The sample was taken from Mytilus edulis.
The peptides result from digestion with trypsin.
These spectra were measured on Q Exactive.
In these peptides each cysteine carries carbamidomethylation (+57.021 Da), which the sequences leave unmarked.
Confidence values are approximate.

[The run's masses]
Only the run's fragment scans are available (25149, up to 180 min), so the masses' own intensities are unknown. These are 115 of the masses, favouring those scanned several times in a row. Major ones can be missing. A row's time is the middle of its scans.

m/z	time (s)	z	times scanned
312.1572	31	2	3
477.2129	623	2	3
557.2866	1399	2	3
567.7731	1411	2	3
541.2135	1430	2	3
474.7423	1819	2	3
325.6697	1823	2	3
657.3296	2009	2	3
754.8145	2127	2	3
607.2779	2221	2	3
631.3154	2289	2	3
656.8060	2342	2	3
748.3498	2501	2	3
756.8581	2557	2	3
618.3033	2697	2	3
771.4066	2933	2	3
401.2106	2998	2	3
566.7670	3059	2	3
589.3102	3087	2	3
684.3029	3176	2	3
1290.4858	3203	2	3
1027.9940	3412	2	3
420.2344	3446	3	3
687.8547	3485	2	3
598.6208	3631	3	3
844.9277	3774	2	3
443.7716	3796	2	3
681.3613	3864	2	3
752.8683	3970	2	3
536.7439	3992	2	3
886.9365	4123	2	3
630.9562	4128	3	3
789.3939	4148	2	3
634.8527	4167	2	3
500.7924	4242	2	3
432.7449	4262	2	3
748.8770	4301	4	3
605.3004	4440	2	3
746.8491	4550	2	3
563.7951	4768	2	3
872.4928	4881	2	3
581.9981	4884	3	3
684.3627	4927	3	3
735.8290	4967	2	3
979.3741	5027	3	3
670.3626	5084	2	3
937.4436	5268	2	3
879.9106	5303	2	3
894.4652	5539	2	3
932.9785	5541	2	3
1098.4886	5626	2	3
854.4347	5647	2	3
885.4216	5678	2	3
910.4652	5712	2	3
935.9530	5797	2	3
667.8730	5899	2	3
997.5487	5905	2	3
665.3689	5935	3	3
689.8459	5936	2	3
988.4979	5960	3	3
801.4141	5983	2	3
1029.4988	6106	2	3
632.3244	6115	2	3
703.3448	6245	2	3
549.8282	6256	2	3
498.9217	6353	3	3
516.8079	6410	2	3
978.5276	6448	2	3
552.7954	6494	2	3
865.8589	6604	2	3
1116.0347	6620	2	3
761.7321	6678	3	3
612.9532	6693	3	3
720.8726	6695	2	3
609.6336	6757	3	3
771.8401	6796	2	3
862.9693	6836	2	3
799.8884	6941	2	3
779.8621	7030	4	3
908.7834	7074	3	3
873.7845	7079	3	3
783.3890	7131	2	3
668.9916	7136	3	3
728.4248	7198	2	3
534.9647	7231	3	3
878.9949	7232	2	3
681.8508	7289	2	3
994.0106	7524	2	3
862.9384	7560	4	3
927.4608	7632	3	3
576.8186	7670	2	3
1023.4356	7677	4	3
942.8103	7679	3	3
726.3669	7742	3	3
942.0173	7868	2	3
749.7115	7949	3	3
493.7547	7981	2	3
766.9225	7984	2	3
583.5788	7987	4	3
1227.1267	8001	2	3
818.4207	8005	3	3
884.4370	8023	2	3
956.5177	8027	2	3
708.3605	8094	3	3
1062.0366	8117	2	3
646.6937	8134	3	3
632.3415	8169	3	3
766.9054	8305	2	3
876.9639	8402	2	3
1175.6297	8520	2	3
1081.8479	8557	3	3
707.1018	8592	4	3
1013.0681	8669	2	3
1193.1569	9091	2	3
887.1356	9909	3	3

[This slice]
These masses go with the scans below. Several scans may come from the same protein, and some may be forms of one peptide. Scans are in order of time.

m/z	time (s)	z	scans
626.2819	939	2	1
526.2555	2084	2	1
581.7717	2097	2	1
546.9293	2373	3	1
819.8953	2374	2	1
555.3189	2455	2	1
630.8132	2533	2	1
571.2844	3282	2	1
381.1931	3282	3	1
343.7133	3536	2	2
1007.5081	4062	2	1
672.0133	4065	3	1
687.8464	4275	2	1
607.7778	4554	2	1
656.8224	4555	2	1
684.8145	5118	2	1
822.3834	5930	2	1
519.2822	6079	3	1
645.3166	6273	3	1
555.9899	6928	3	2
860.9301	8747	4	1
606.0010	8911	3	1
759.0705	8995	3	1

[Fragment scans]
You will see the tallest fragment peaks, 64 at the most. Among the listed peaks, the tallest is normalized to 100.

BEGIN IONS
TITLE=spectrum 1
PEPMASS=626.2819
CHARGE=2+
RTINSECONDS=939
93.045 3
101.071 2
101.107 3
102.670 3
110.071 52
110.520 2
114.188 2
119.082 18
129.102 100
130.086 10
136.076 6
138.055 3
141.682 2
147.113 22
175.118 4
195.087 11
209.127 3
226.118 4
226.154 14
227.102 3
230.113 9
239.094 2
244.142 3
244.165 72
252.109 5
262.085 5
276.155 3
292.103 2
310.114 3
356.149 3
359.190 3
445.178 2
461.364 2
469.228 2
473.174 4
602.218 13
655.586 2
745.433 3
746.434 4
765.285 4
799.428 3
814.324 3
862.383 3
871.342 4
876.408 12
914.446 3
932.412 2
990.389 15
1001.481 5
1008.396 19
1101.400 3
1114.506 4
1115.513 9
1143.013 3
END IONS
Peak labels: y1 (147.113) | y2 (244.165) | y3 (359.190) | y9 (1114.506) | b2 (195.087) | b3 (310.114) | b4 (473.174) | b5 (602.218) | b6 (765.285) | b8 (1008.396) | y1-H2O (129.102) | y1-NH3 (130.086) | y2-H2O (226.154) | b3-H2O (292.103) | b8-H2O (990.389) | a4 (445.178) | immonium K (101.107) | immonium H (110.071) | immonium Y (136.076)
Best match: HGDYEYKDPK
Confidence: high
Source protein: FDX2 (MEDL_1070, A0A8S3PNU8)

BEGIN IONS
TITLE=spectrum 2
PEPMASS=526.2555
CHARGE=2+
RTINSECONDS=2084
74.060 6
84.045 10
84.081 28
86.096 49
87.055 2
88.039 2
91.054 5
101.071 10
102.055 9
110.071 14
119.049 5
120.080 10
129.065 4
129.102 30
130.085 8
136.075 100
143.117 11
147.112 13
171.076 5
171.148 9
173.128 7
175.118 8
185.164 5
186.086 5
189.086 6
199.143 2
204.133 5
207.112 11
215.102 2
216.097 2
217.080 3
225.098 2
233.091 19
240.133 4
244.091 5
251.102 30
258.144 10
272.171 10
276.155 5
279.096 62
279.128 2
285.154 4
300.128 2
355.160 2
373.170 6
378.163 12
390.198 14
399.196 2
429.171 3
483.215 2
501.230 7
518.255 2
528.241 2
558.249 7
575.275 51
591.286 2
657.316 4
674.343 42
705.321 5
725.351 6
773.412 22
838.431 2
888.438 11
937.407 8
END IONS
Peak labels: y1 (147.112) | y2 (276.155) | y3 (390.198) | y4 (518.255) | y5 (575.275) | y6 (674.343) | y7 (773.412) | y8 (888.438) | b2 (279.096) | b3 (378.163) | y1-H2O (129.102) | y1-NH3 (130.085) | y2-H2O (258.144) | y3-NH3 (373.170) | y4-NH3 (501.230) | y5-NH3 (558.249) | y6-NH3 (657.316) | a2 (251.102) | internal VV-CO (171.148) | internal GQ (186.086) | internal VV (199.143) | internal DV (215.102) | internal NE-CO (216.097) | internal NE (244.091) | internal VGQ (285.154) | internal GQN (300.128) | internal VGQN (399.196) | internal GQNE (429.171) | immonium E-H2O (84.045) | immonium K-NH3 (84.081) | immonium N (87.055) | immonium D (88.039) | immonium Q (101.071) | immonium E (102.055) | immonium Y (136.075)
Best match: YDVVGQNEK
Confidence: very high
Source protein: SLC7A8 (MEDL_2940, A0A8S3PUT1)

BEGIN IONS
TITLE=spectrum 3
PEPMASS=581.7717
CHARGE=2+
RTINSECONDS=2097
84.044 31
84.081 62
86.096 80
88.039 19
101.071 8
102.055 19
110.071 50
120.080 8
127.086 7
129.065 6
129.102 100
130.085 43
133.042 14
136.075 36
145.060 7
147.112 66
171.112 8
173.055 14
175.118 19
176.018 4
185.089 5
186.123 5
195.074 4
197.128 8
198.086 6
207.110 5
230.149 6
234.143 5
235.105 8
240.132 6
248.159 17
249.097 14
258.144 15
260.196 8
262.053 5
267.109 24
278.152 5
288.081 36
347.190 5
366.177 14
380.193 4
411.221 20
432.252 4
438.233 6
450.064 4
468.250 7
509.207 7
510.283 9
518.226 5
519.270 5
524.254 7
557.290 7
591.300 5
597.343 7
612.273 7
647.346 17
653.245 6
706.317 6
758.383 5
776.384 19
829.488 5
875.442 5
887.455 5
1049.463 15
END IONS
Peak labels: y1 (147.112) | y2 (248.159) | y3 (411.221) | y4 (510.283) | y5 (647.346) | y6 (776.384) | y7++ (438.233) | y9++ (524.254) | b2 (173.055) | b3 (288.081) | b6 (653.245) | y1-H2O (129.102) | y1-NH3 (130.085) | y2-H2O (230.149) | y6-H2O (758.383) | a1 (88.039) | a2 (145.060) | internal VEH (366.177) | immonium E-H2O (84.044) | immonium K-NH3 (84.081) | immonium E (102.055) | immonium H (110.071) | immonium Y (136.075)
Best match: DGDVEHVYTK
Confidence: very high
Source protein: Uncharacterized protein (MEDL_16244, A0A8S3R999)

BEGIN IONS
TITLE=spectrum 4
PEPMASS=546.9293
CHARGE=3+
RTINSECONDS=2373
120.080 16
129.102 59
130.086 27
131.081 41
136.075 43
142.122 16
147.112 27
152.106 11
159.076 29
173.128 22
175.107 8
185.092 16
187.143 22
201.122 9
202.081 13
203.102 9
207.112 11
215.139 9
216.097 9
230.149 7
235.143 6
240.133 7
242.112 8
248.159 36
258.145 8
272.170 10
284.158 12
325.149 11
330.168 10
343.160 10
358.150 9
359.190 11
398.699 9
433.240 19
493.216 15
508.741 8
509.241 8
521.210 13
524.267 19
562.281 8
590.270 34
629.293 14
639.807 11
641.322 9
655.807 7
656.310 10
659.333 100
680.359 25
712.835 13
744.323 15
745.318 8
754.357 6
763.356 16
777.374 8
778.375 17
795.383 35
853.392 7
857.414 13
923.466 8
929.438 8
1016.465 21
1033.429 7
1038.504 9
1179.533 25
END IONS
Peak labels: y1 (147.112) | y4 (433.240) | y5 (562.281) | y6 (659.333) | y6++ (330.168) | y7++ (398.699) | y9 (1016.465) | y9++ (508.741) | y10 (1179.533) | y10++ (590.270) | y11++ (639.807) | b2 (159.076) | y1-H2O (129.102) | y1-NH3 (130.086) | y2-NH3 (258.145) | y6-H2O (641.322) | y7-H2O (778.375) | b3-H2O (242.112) | b4-H2O (343.160) | a2 (131.081) | internal TV-CO (173.128) | internal TT-CO (175.107) | internal TT-H2O (185.092) | internal TV (201.122) | internal TT (203.102) | internal GYH (358.150) | internal YGYH (521.210) | immonium Y (136.075) | y9++ isotope (509.241)
Best match: SATTVYGYHPETGQK
Confidence: very high
Source protein: FLAD1 (MEDL_49640, A0A8S3U0L2)

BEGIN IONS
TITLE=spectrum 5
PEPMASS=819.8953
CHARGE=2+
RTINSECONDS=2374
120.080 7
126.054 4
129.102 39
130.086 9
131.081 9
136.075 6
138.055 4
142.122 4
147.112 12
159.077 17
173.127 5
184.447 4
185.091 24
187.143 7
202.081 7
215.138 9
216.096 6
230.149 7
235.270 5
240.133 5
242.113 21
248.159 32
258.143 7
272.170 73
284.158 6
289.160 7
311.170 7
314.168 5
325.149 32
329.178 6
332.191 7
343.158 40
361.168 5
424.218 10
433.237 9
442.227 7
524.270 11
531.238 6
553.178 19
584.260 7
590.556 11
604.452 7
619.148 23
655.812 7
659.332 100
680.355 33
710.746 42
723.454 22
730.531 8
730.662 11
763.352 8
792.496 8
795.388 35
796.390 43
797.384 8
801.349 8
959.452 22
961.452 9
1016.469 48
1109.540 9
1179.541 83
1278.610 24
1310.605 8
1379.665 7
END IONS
Same neutral mass as scan 4, in a different charge state and at about the same time. Shared peaks include that scan's b2, y1, y4, y6, y9 and y10.
Peak labels: y1 (147.112) | y3 (332.191) | y4 (433.237) | y6 (659.332) | y7 (796.390) | y8 (959.452) | y9 (1016.469) | y10 (1179.541) | y11 (1278.610) | y12 (1379.665) | b2 (159.077) | b4 (361.168) | y1-H2O (129.102) | y1-NH3 (130.086) | y2-NH3 (258.143) | b3-H2O (242.113) | b4-H2O (343.158) | b5-H2O (442.227) | a2 (131.081) | immonium Y (136.075)
Best match: SATTVYGYHPETGQK
Confidence: very high
Source protein: FLAD1 (MEDL_49640, A0A8S3U0L2)

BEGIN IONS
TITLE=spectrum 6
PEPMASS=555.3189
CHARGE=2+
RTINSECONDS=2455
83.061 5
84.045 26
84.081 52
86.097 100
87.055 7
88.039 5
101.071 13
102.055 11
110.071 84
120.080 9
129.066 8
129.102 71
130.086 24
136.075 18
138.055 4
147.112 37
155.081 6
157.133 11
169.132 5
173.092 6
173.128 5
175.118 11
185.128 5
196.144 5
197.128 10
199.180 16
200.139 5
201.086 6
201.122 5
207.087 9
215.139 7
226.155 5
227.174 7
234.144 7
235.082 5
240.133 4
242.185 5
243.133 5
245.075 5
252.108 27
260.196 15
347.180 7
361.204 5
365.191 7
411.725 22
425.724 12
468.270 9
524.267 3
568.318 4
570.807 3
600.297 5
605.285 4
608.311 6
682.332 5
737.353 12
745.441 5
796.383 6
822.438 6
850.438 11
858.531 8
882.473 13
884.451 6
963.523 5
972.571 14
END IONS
Peak labels: y1 (147.112) | y2 (260.196) | b7 (850.438) | b7++ (425.724) | b8 (963.523) | y1-H2O (129.102) | y1-NH3 (130.086) | y2-H2O (242.185) | b2-H2O (240.133) | a7 (822.438) | internal LNH (365.191) | immonium E-H2O (84.045) | immonium K-NH3 (84.081) | immonium L/I (86.097) | immonium N (87.055) | immonium D (88.039) | immonium E (102.055) | immonium H (110.071)
Best match: KEDLLNHIK
Confidence: low
Source protein: KRAB (MEDL_18656, A0A8S3R4X7), if the peptide is right

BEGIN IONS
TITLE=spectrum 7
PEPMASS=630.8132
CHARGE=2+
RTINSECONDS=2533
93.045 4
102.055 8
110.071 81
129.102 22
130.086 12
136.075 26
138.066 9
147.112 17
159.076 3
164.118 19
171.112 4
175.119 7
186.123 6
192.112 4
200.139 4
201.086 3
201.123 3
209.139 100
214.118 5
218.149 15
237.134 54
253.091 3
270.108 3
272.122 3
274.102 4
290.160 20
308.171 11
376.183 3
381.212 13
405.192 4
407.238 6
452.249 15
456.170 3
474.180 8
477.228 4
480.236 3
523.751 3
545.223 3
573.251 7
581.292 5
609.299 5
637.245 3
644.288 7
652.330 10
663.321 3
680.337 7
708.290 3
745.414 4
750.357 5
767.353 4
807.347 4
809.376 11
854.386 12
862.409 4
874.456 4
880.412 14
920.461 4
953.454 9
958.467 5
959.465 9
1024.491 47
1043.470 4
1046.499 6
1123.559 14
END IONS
Peak labels: y1 (147.112) | y3 (376.183) | y4 (477.228) | y6 (663.321) | y7 (750.357) | y9 (920.461) | y1-H2O (129.102) | y1-NH3 (130.086) | b8-NH3 (767.353) | immonium E (102.055)
Best match: NPEGLSSVTNDK
Confidence: low
Source protein: BLVRB (MEDL_32733, A0A8S3SMD6), if the peptide is right

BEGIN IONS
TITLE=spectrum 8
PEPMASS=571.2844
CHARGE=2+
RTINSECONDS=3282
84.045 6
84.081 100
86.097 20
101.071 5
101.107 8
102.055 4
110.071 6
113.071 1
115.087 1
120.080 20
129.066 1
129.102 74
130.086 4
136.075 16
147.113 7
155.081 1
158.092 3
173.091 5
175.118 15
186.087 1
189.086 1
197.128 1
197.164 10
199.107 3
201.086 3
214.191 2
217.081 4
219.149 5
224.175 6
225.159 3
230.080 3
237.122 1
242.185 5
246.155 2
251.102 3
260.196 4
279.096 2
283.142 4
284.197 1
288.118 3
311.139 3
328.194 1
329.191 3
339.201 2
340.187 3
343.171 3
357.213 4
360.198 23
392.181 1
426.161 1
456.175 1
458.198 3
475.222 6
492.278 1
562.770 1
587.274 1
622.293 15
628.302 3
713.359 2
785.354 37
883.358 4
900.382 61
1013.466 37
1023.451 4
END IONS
Peak labels: y1 (175.118) | y2 (246.155) | y3 (360.198) | y4 (475.222) | y5 (622.293) | y6 (785.354) | y7 (900.382) | y8 (1013.466) | b2 (242.185) | b3 (357.213) | y1-NH3 (158.092) | y3-NH3 (343.171) | y4-NH3 (458.198) | y7-NH3 (883.358) | b2-H2O (224.175) | b2-NH3 (225.159) | b3-H2O (339.201) | b3-NH3 (340.187) | a1 (101.107) | a2 (214.191) | p-NH3++ (562.770) | internal NA (186.087) | internal DY-CO (251.102) | internal DY (279.096) | internal YF-CO (283.142) | internal YF (311.139) | internal LDY (392.181) | internal DYF (426.161) | immonium K-NH3 (84.081) | immonium L/I (86.097) | immonium F (120.080) | immonium Y (136.075)
Best match: KLDYFDNAR
Confidence: very high
Source protein: AMPH (MEDL_17398, A0A8S3R7Y7)

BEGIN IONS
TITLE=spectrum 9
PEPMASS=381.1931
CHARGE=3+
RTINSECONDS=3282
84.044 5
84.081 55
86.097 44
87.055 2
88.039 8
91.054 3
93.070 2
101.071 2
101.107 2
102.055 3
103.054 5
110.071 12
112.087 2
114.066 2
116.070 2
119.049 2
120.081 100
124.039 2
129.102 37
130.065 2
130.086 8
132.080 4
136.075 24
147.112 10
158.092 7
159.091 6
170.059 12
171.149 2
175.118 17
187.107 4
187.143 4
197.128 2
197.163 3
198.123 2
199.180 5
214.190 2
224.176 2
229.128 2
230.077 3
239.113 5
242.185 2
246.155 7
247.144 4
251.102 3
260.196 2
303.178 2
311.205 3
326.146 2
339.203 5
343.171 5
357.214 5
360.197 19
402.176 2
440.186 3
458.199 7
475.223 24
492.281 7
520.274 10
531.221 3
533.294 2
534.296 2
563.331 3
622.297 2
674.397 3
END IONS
The same neutral mass as scan 8, in a different charge state and at about the same time. Shared peaks include scan 8's b2, b3, y1, y2, y3, y4 and y5.
Peak labels: y1 (175.118) | y2 (246.155) | y3 (360.197) | y4 (475.223) | y5 (622.297) | b2 (242.185) | b3 (357.214) | b4 (520.274) | y1-NH3 (158.092) | y2-NH3 (229.128) | y3-NH3 (343.171) | y4-NH3 (458.199) | b2-H2O (224.176) | b3-H2O (339.203) | a1 (101.107) | a2 (214.190) | a4 (492.281) | internal DN (230.077) | immonium K-NH3 (84.081) | immonium L/I (86.097) | immonium N (87.055) | immonium D (88.039) | immonium R-NH3 (112.087) | immonium F (120.081) | immonium Y (136.075)
Best match: KLDYFDNAR
Confidence: very high
Source protein: AMPH (MEDL_17398, A0A8S3R7Y7)

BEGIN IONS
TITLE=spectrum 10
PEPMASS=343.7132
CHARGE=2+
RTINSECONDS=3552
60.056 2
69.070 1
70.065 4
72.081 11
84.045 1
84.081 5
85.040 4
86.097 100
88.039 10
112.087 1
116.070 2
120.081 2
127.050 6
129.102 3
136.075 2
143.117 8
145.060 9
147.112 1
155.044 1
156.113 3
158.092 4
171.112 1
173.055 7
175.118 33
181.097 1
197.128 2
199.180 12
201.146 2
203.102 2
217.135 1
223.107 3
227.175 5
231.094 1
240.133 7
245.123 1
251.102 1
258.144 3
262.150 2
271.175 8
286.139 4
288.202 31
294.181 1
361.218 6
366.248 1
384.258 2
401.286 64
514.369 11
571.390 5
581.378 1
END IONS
Peak labels: -
Best match: no peptide assigned

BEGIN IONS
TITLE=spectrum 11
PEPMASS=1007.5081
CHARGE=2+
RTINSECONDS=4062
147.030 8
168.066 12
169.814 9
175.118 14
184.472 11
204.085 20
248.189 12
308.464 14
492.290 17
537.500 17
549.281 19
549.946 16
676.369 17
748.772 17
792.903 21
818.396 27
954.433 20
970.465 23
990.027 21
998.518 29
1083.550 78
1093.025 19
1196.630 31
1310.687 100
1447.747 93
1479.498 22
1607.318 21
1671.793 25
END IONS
Peak labels: y1 (175.118) | y4 (492.290) | y8 (970.465) | y9 (1083.550) | y10 (1196.630) | y11 (1310.687) | y12 (1447.747) | y13++ (792.903) | b8 (818.396) | b6-H2O (549.281) | p-H2O++ (998.518)
Best match: GATLSHHNILNNSYFIGR
Confidence: high
Source protein: Medium-chain acyl-CoA ligase ACSF2, mitochondrial (MEDL_16277, A0A8S3R3R6)

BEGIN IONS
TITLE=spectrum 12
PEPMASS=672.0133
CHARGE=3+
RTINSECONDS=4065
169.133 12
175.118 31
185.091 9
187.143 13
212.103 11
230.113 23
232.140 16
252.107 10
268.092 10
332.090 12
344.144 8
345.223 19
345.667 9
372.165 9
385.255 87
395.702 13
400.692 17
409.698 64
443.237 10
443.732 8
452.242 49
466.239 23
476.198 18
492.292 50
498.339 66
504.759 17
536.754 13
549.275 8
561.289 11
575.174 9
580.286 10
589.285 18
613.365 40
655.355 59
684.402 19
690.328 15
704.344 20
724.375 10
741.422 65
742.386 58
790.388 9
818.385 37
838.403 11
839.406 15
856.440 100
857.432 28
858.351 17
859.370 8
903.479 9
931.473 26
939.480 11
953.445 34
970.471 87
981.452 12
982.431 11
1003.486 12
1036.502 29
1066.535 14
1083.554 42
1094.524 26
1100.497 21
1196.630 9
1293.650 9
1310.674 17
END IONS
Same neutral mass as scan 11, in a different charge state and at about the same time. Shared peaks include that scan's b8, y1, y4, y8, y9, y10 and y11.
Peak labels: y1 (175.118) | y2 (232.140) | y3 (345.223) | y4 (492.292) | y5 (655.355) | y6 (742.386) | y8 (970.471) | y9 (1083.554) | y10 (1196.630) | y11 (1310.674) | y12++ (724.375) | b3 (230.113) | b7 (704.344) | b8 (818.385) | b8++ (409.698) | b9 (931.473) | b9++ (466.239) | y7-NH3 (839.406) | y8-NH3 (953.445) | y9-NH3 (1066.535) | y11-NH3 (1293.650) | b3-H2O (212.103) | b6-H2O (549.275) | b8-H2O++ (400.692) | a8 (790.388) | a9 (903.479) | internal HN (252.107) | internal SHHN (476.198)
Best match: GATLSHHNILNNSYFIGR
Confidence: very high
Source protein: Medium-chain acyl-CoA ligase ACSF2, mitochondrial (MEDL_16277, A0A8S3R3R6)

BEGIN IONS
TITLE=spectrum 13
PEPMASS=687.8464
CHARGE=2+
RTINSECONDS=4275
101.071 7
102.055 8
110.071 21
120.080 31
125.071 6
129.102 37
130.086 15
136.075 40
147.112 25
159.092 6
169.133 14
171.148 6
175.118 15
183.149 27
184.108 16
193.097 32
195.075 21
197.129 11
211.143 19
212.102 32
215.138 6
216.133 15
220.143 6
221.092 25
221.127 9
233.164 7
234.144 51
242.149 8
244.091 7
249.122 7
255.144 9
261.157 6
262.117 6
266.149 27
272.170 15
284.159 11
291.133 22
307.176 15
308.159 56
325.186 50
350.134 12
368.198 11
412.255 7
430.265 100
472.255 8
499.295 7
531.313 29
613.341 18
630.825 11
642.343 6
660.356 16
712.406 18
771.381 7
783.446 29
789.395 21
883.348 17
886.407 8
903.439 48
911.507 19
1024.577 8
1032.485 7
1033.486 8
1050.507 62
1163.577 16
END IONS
Peak labels: y1 (147.112) | y2 (234.144) | y4 (430.265) | y5 (531.313) | y6 (660.356) | y7 (789.395) | y8 (903.439) | y9 (1050.507) | y11++ (630.825) | b2 (212.102) | b3 (325.186) | b4 (472.255) | y1-H2O (129.102) | y1-NH3 (130.086) | y2-H2O (216.133) | y4-H2O (412.255) | y6-H2O (642.343) | y7-H2O (771.381) | y8-NH3 (886.407) | y9-NH3 (1033.486) | b2-NH3 (195.075) | b3-H2O (307.176) | b3-NH3 (308.159) | a2 (184.108) | internal PV-CO (169.133) | internal PL-CO (183.149) | internal PV (197.129) | internal PL (211.143) | internal LF-CO (233.164) | internal NE (244.091) | internal LF (261.157) | internal FN (262.117) | internal PVS-H2O (266.149) | internal PVS (284.159) | immonium E (102.055) | immonium F (120.080)
Best match: NPLFNEETPVSK
Confidence: very high
Source protein: Neural proliferation differentiation and control protein 1 (MEDL_7891, A0A8S3QCA6)

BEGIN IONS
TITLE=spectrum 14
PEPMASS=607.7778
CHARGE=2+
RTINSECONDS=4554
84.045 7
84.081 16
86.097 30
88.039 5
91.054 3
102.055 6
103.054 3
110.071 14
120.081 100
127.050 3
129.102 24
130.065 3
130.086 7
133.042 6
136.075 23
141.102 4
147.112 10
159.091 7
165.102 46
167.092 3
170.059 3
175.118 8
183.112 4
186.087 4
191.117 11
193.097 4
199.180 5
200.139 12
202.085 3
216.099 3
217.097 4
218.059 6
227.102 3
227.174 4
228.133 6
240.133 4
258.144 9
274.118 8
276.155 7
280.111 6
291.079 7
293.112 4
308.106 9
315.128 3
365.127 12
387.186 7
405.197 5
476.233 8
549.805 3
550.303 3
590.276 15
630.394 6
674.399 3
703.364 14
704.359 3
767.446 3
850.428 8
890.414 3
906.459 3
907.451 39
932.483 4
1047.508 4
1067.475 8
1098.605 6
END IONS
Peak labels: y1 (147.112) | y2 (276.155) | y3 (405.197) | y4 (476.233) | y5 (590.276) | y6 (703.364) | y7 (850.428) | y8 (907.451) | y9 (1067.475) | b2 (308.106) | b3 (365.127) | y1-H2O (129.102) | y1-NH3 (130.086) | y2-H2O (258.144) | y3-H2O (387.186) | a2 (280.111) | internal NA (186.087) | internal LN-CO (200.139) | internal CG (218.059) | internal LN (228.133) | internal NAE (315.128) | immonium E-H2O (84.045) | immonium K-NH3 (84.081) | immonium L/I (86.097) | immonium E (102.055) | immonium F (120.081) | immonium C(cam) (133.042)
Best match: FCGFLNAEEK
Confidence: very high
Source protein: Pleckstrin homology domain-containing family A member 1 (MEDL_1645, A0A8S3PTU4)

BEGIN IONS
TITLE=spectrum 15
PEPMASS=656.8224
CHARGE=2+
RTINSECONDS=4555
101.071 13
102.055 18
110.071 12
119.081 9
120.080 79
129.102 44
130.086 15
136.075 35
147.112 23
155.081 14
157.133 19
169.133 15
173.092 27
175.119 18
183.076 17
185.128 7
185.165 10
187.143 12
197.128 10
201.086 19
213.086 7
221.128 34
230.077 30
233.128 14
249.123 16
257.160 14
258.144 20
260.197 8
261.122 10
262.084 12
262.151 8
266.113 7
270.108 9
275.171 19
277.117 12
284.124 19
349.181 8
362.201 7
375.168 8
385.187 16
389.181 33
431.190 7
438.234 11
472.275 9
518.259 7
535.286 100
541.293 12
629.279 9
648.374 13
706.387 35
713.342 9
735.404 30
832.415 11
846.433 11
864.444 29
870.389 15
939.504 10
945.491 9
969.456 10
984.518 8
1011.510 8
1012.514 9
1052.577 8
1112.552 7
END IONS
Peak labels: y1 (147.112) | y2 (275.171) | y3 (438.234) | y4 (535.286) | y5 (648.374) | y6 (735.404) | y7 (864.444) | y8 (1011.510) | y9 (1112.552) | b2 (201.086) | y1-H2O (129.102) | y1-NH3 (130.086) | y2-H2O (257.160) | y2-NH3 (258.144) | y4-NH3 (518.259) | y7-H2O (846.433) | b2-H2O (183.076) | b3-H2O (284.124) | b4-H2O (431.190) | a1 (102.055) | a2 (173.092) | internal TF-CO (221.128) | internal PY-CO (233.128) | internal TF (249.123) | internal PY (261.122) | internal FE (277.117) | internal PYQ (389.181) | immonium Q (101.071) | immonium F (120.080) | immonium Y (136.075) | y8 isotope (1012.514)
Best match: EATFESLPYQK
Confidence: very high
Source protein: KIF4 (MEDL_65382, A0A8S3V8A4)

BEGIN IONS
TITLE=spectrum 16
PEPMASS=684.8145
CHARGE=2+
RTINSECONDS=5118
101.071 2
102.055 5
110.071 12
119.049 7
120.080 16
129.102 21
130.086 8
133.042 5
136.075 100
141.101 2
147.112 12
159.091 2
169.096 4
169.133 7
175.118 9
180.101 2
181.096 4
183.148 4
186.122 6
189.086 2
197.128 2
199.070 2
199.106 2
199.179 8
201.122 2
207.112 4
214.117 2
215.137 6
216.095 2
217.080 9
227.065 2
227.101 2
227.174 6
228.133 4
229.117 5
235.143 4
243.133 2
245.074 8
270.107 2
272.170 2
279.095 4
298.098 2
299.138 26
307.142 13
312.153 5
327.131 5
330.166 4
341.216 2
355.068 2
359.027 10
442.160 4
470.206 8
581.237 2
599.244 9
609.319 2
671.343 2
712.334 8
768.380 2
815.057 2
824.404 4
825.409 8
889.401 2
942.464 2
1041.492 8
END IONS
Peak labels: y1 (147.112) | y2 (307.142) | y3 (470.206) | y4 (599.244) | y5 (712.334) | y6 (825.409) | y8 (1041.492) | b2 (327.131) | b3 (442.160) | y1-H2O (129.102) | y1-NH3 (130.086) | y4-H2O (581.237) | a2 (299.138) | internal DT-CO (189.086) | internal TL-H2O (197.128) | internal DT-H2O (199.070) | internal LI-CO (199.179) | internal TL (215.137) | internal DT (217.080) | internal LI (227.174) | internal IE (243.133) | internal YD (279.095) | internal DTL-H2O (312.153) | internal DTL (330.166) | immonium E (102.055) | immonium C(cam) (133.042) | immonium Y (136.075)
Best match: YYDTLIEYCK at M+1
Confidence: very high
Source protein: KIF4 (MEDL_65382, A0A8S3V8A4)

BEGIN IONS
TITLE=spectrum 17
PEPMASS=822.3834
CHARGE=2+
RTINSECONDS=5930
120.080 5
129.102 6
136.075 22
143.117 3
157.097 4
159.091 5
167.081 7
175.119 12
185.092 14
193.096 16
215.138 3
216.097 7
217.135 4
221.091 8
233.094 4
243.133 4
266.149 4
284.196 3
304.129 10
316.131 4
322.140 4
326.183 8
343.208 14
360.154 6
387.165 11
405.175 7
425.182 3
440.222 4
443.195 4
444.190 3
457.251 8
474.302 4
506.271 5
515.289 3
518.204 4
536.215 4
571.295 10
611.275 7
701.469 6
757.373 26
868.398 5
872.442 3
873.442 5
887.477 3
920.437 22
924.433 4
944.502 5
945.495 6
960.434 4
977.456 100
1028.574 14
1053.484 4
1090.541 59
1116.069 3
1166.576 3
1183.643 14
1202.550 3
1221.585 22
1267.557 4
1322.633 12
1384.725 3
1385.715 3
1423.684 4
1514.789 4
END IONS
Peak labels: y1 (175.119) | y3 (343.208) | y4 (457.251) | y5 (571.295) | y6 (757.373) | y7 (920.437) | y8 (977.456) | y9 (1090.541) | y10 (1221.585) | y11 (1322.633) | y12 (1423.684) | b2 (221.091) | b3 (322.140) | y3-NH3 (326.183) | y4-NH3 (440.222) | y8-NH3 (960.434) | b3-H2O (304.129) | b4-H2O (405.175) | b5-H2O (536.215) | a2 (193.096) | internal TM (233.094) | immonium Y (136.075) | immonium W (159.091)
Best match: GYTTMLGYWNNPAR
Confidence: very high
Source protein: Medium-chain acyl-CoA ligase ACSF2, mitochondrial (MEDL_16277, A0A8S3R3R6)

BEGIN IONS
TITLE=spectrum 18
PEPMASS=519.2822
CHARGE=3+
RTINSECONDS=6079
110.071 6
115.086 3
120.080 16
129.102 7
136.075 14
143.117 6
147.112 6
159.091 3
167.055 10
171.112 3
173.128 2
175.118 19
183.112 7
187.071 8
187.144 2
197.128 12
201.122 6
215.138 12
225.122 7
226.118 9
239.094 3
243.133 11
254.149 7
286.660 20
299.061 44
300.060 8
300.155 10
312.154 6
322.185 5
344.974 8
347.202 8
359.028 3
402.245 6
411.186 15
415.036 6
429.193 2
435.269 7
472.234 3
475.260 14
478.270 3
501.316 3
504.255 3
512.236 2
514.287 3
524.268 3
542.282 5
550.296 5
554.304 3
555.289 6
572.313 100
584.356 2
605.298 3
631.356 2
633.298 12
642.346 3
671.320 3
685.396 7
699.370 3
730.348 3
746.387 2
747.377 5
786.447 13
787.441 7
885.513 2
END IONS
Peak labels: y1 (175.118) | y3 (347.202) | y4 (475.260) | y5 (572.313) | y5++ (286.660) | y6 (685.396) | y7 (786.447) | y8 (885.513) | b2 (243.133) | b4 (429.193) | b5 (542.282) | b6 (671.320) | y5-H2O (554.304) | y5-NH3 (555.289) | b2-H2O (225.122) | b4-H2O (411.186) | b5-H2O (524.268) | a2 (215.138) | a5 (514.287) | internal GL-CO (143.117) | internal GL (171.112) | internal VT-CO (173.128) | internal VT-H2O (183.112) | internal EG (187.071) | internal VT (201.122) | internal PQ (226.118) | internal LEG (300.155)
Best match: ELEGLEVTLPQATR
Confidence: very high
Source protein: FDX2 (MEDL_1070, A0A8S3PNU8)

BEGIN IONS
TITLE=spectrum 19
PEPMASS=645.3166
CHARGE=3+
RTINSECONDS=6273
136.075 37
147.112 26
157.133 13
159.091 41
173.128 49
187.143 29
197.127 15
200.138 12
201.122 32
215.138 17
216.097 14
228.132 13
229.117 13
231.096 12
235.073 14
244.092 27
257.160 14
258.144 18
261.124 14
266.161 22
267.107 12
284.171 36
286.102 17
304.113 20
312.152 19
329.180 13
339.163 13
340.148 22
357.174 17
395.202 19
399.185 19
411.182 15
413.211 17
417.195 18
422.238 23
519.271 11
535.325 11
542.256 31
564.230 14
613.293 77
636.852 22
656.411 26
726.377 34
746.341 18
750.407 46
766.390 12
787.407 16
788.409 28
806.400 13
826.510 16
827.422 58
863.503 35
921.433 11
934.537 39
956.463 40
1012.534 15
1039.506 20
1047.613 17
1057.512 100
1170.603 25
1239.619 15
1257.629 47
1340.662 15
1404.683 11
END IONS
Peak labels: y1 (147.112) | y2 (284.171) | y3 (413.211) | y4 (542.256) | y5 (613.293) | y6 (726.377) | y7 (827.422) | y8 (956.463) | y9 (1057.512) | y10 (1170.603) | y11 (1257.629) | b2 (201.122) | b4 (417.195) | y2-H2O (266.161) | y3-H2O (395.202) | y9-H2O (1039.506) | y11-H2O (1239.619) | y12-CH4SO (1340.662) | b4-H2O (399.185) | b7-H2O (746.341) | a2 (173.128) | internal TL-CO (187.143) | internal TL-H2O (197.127) | internal TL (215.138) | internal TE (231.096) | internal M(ox)S (235.073) | internal LM(ox) (261.124) | internal EH (267.107) | internal SDT-H2O (286.102) | internal SDT (304.113)
Best match: LSDTLM(ox)SITETLAEEHK
Confidence: very high
Source protein: AMPH (MEDL_17398, A0A8S3R7Y7)

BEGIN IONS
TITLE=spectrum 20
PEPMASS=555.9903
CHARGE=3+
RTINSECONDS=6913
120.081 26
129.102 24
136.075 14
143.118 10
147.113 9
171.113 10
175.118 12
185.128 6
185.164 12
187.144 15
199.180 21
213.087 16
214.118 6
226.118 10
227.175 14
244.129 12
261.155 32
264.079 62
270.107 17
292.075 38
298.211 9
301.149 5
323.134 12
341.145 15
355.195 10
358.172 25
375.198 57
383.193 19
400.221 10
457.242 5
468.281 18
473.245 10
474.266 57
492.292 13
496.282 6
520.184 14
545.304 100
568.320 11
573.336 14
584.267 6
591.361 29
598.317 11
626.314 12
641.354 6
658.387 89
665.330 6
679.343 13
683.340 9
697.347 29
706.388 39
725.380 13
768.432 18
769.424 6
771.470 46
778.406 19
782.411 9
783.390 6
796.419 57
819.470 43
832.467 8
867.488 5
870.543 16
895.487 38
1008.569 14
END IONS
Peak labels: -
Best match: no peptide assigned

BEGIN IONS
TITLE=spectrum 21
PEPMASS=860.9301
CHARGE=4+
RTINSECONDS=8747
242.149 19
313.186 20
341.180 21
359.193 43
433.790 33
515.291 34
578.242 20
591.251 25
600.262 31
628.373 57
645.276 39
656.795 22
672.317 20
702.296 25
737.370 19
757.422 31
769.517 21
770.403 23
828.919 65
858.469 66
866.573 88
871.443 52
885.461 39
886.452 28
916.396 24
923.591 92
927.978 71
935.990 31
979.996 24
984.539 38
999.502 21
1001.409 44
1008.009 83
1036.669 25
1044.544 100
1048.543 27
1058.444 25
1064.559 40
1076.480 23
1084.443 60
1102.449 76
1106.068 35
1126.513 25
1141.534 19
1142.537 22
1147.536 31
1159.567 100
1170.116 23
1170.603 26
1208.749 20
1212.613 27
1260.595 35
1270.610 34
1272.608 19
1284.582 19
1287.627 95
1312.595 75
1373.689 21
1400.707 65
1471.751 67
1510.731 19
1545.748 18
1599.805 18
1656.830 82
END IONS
Peak labels: y3 (359.193) | y4 (515.291) | y5 (628.373) | y6 (757.422) | y7 (858.469) | y8 (1044.544) | y9 (1159.567) | y10 (1287.627) | y11 (1400.707) | y12 (1471.751) | y13 (1599.805) | y14 (1656.830) | y14++ (828.919) | y15++ (885.461) | y16++ (935.990) | y18++ (1008.009) | y19++ (1064.559) | b5 (645.276) | b6 (702.296) | b9 (1001.409) | b10 (1102.449) | b11++ (600.262) | b12 (1312.595) | b12++ (656.795) | y3-H2O (341.180) | y9-NH3 (1142.537) | y10-NH3 (1270.610) | y18-NH3++ (999.502) | b10-H2O (1084.443) | b11-H2O++ (591.251) | internal LQ (242.149) | internal QAL (313.186)
Best match: WSYAHGPSDTPLLGSTIGQALQDWTELRPDK at M+1
Confidence: very high
Source protein: Medium-chain acyl-CoA ligase ACSF2, mitochondrial (MEDL_16277, A0A8S3R3R6)

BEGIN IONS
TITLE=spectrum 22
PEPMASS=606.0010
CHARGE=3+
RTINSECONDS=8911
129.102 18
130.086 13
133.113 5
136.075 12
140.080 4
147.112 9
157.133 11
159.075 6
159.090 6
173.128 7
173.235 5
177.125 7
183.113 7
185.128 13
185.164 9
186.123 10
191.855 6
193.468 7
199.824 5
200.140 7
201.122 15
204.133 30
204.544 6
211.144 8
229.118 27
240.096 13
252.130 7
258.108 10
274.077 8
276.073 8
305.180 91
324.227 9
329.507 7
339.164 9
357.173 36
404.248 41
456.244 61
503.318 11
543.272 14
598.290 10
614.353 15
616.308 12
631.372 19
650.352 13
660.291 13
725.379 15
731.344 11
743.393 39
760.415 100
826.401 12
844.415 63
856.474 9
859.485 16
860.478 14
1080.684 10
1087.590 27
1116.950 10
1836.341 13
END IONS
Peak labels: y1 (147.112) | y2 (204.133) | y3 (305.180) | y4 (404.248) | y5 (503.318) | y6 (631.372) | y7 (760.415) | y8 (859.485) | y10 (1087.590) | b2 (185.128) | b6 (616.308) | b8 (844.415) | y1-H2O (129.102) | y1-NH3 (130.086) | y2-H2O (186.123) | y6-NH3 (614.353) | y7-NH3 (743.393) | b8-H2O (826.401) | a2 (157.133) | internal TG (159.075) | internal VT-CO (173.128) | internal VT-H2O (183.113) | internal VT (201.122) | internal ID (229.118) | internal EQ-H2O (240.096) | internal EQ (258.108) | internal VEQ-H2O (339.164) | internal VEQ (357.173) | internal VEQV (456.244)
Best match: LALGCTIDLVEQVVTGK
Confidence: very high
Source protein: Histone deacetylase 5,Histone deacetylase 4,Histone deacetylase 6,Histone deacetylase 7,Histone deacetylase clr3,Polyamine deacetylase HDAC10 (MEDL_14789, A0A8S3R542)

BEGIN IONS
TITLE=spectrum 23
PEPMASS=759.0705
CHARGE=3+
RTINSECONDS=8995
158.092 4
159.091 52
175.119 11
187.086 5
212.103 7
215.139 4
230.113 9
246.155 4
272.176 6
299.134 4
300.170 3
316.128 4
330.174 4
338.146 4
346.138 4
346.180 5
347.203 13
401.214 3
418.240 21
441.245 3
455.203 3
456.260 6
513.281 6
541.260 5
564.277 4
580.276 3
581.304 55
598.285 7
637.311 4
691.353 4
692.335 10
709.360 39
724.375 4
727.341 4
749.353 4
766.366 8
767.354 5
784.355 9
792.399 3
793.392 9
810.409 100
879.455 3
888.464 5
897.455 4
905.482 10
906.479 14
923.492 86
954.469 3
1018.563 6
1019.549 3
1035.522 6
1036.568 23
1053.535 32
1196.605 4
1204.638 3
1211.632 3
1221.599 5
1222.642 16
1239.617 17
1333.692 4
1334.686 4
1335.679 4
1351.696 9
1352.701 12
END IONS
Peak labels: y1 (175.119) | y2 (246.155) | y3 (347.203) | y4 (418.240) | y5 (581.304) | y6 (709.360) | y7 (810.409) | y8 (923.492) | y9 (1036.568) | y11 (1351.696) | b4 (456.260) | b5 (513.281) | b7 (724.375) | b10 (1053.535) | b11 (1239.617) | b12 (1352.701) | y1-NH3 (158.092) | y3-NH3 (330.174) | y4-NH3 (401.214) | y5-NH3 (564.277) | y6-H2O (691.353) | y6-NH3 (692.335) | y6-H2O++ (346.180) | y7-H2O (792.399) | y8-H2O (905.482) | y9-H2O (1018.563) | y9-NH3 (1019.549) | y10-H2O (1204.638) | y11-H2O (1333.692) | b8-H2O (793.392) | b9-H2O (906.479) | b10-H2O (1035.522) | b11-H2O (1221.599) | b12-H2O (1334.686) | b12-NH3 (1335.679) | internal PN (212.103) | internal LT (215.139) | internal TQ (230.113) | internal IW-CO (272.176) | internal PNS (299.134) | internal IW (300.170) | internal EW (316.128) | internal WGPN (455.203) | internal PNSIE (541.260) | internal PNSIEW (727.341) | immonium W (159.091)
Best match: VGIWGPNSIEWILTQYATAR
Confidence: very high
Source protein: Medium-chain acyl-CoA ligase ACSF2, mitochondrial (MEDL_16277, A0A8S3R3R6)

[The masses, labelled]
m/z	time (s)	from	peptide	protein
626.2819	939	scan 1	HGDYEYKDPK	FDX2 (A0A8S3PNU8)
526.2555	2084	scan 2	YDVVGQNEK	SLC7A8 (A0A8S3PUT1)
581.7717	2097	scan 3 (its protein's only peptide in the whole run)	DGDVEHVYTK	Uncharacterized protein (A0A8S3R999) (rests on one peptide)
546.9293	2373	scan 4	SATTVYGYHPETGQK	FLAD1 (A0A8S3U0L2)
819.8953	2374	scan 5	SATTVYGYHPETGQK	FLAD1 (A0A8S3U0L2)
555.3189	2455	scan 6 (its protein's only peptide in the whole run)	KEDLLNHIK (only a guess)	KRAB (A0A8S3R4X7), if the peptide is right (rests on one peptide)
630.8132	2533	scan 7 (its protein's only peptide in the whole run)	NPEGLSSVTNDK (uncertain)	BLVRB (A0A8S3SMD6), if the peptide is right (rests on one peptide)
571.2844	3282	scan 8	KLDYFDNAR	AMPH (A0A8S3R7Y7)
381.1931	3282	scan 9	KLDYFDNAR	AMPH (A0A8S3R7Y7)
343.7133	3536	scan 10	no label	-
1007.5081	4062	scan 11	GATLSHHNILNNSYFIGR	Medium-chain acyl-CoA ligase ACSF2, mitochondrial (A0A8S3R3R6)
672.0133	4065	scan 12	GATLSHHNILNNSYFIGR	Medium-chain acyl-CoA ligase ACSF2, mitochondrial (A0A8S3R3R6)
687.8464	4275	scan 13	NPLFNEETPVSK	Neural proliferation differentiation and control protein 1 (A0A8S3QCA6)
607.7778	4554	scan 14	FCGFLNAEEK	Pleckstrin homology domain-containing family A member 1 (A0A8S3PTU4)
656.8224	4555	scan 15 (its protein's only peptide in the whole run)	EATFESLPYQK	KIF4 (A0A8S3V8A4) (rests on one peptide)
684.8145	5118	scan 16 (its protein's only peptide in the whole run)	YYDTLIEYCK at M+1	KIF4 (A0A8S3V8A4) (rests on one peptide)
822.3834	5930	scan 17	GYTTMLGYWNNPAR	Medium-chain acyl-CoA ligase ACSF2, mitochondrial (A0A8S3R3R6)
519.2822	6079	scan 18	ELEGLEVTLPQATR	FDX2 (A0A8S3PNU8)
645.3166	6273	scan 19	LSDTLM(ox)SITETLAEEHK	AMPH (A0A8S3R7Y7)
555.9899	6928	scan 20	no label	-
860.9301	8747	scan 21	WSYAHGPSDTPLLGSTIGQALQDWTELRPDK at M+1	Medium-chain acyl-CoA ligase ACSF2, mitochondrial (A0A8S3R3R6)
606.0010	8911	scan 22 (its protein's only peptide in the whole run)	LALGCTIDLVEQVVTGK	Histone deacetylase 5,Histone deacetylase 4,Histone deacetylase 6,Histone deacetylase 7,Histone deacetylase clr3,Polyamine deacetylase HDAC10 (A0A8S3R542) (rests on one peptide)
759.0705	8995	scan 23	VGIWGPNSIEWILTQYATAR	Medium-chain acyl-CoA ligase ACSF2, mitochondrial (A0A8S3R3R6)

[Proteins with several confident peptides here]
- Scans 1 and 18: 2 peptides of FDX2 (MEDL_1070, A0A8S3PNU8). These scans cover residues 20-29 and 125-138 of its 150 residues.
- Scans 8, 9 and 19: 2 peptides of AMPH (MEDL_17398, A0A8S3R7Y7). These scans cover residues 70-78 and 152-168 of its 539 residues.
- Scans 11, 12, 17, 21 and 23: 4 peptides of Medium-chain acyl-CoA ligase ACSF2, mitochondrial (MEDL_16277, A0A8S3R3R6). These scans cover residues 708-738, 777-796, 922-939 and 1111-1124 of its 1263 residues.
- Scans 15 and 16: 2 peptides of KIF4 (MEDL_65382, A0A8S3V8A4). These scans cover residues 478-488 and 718-727 of its 938 residues.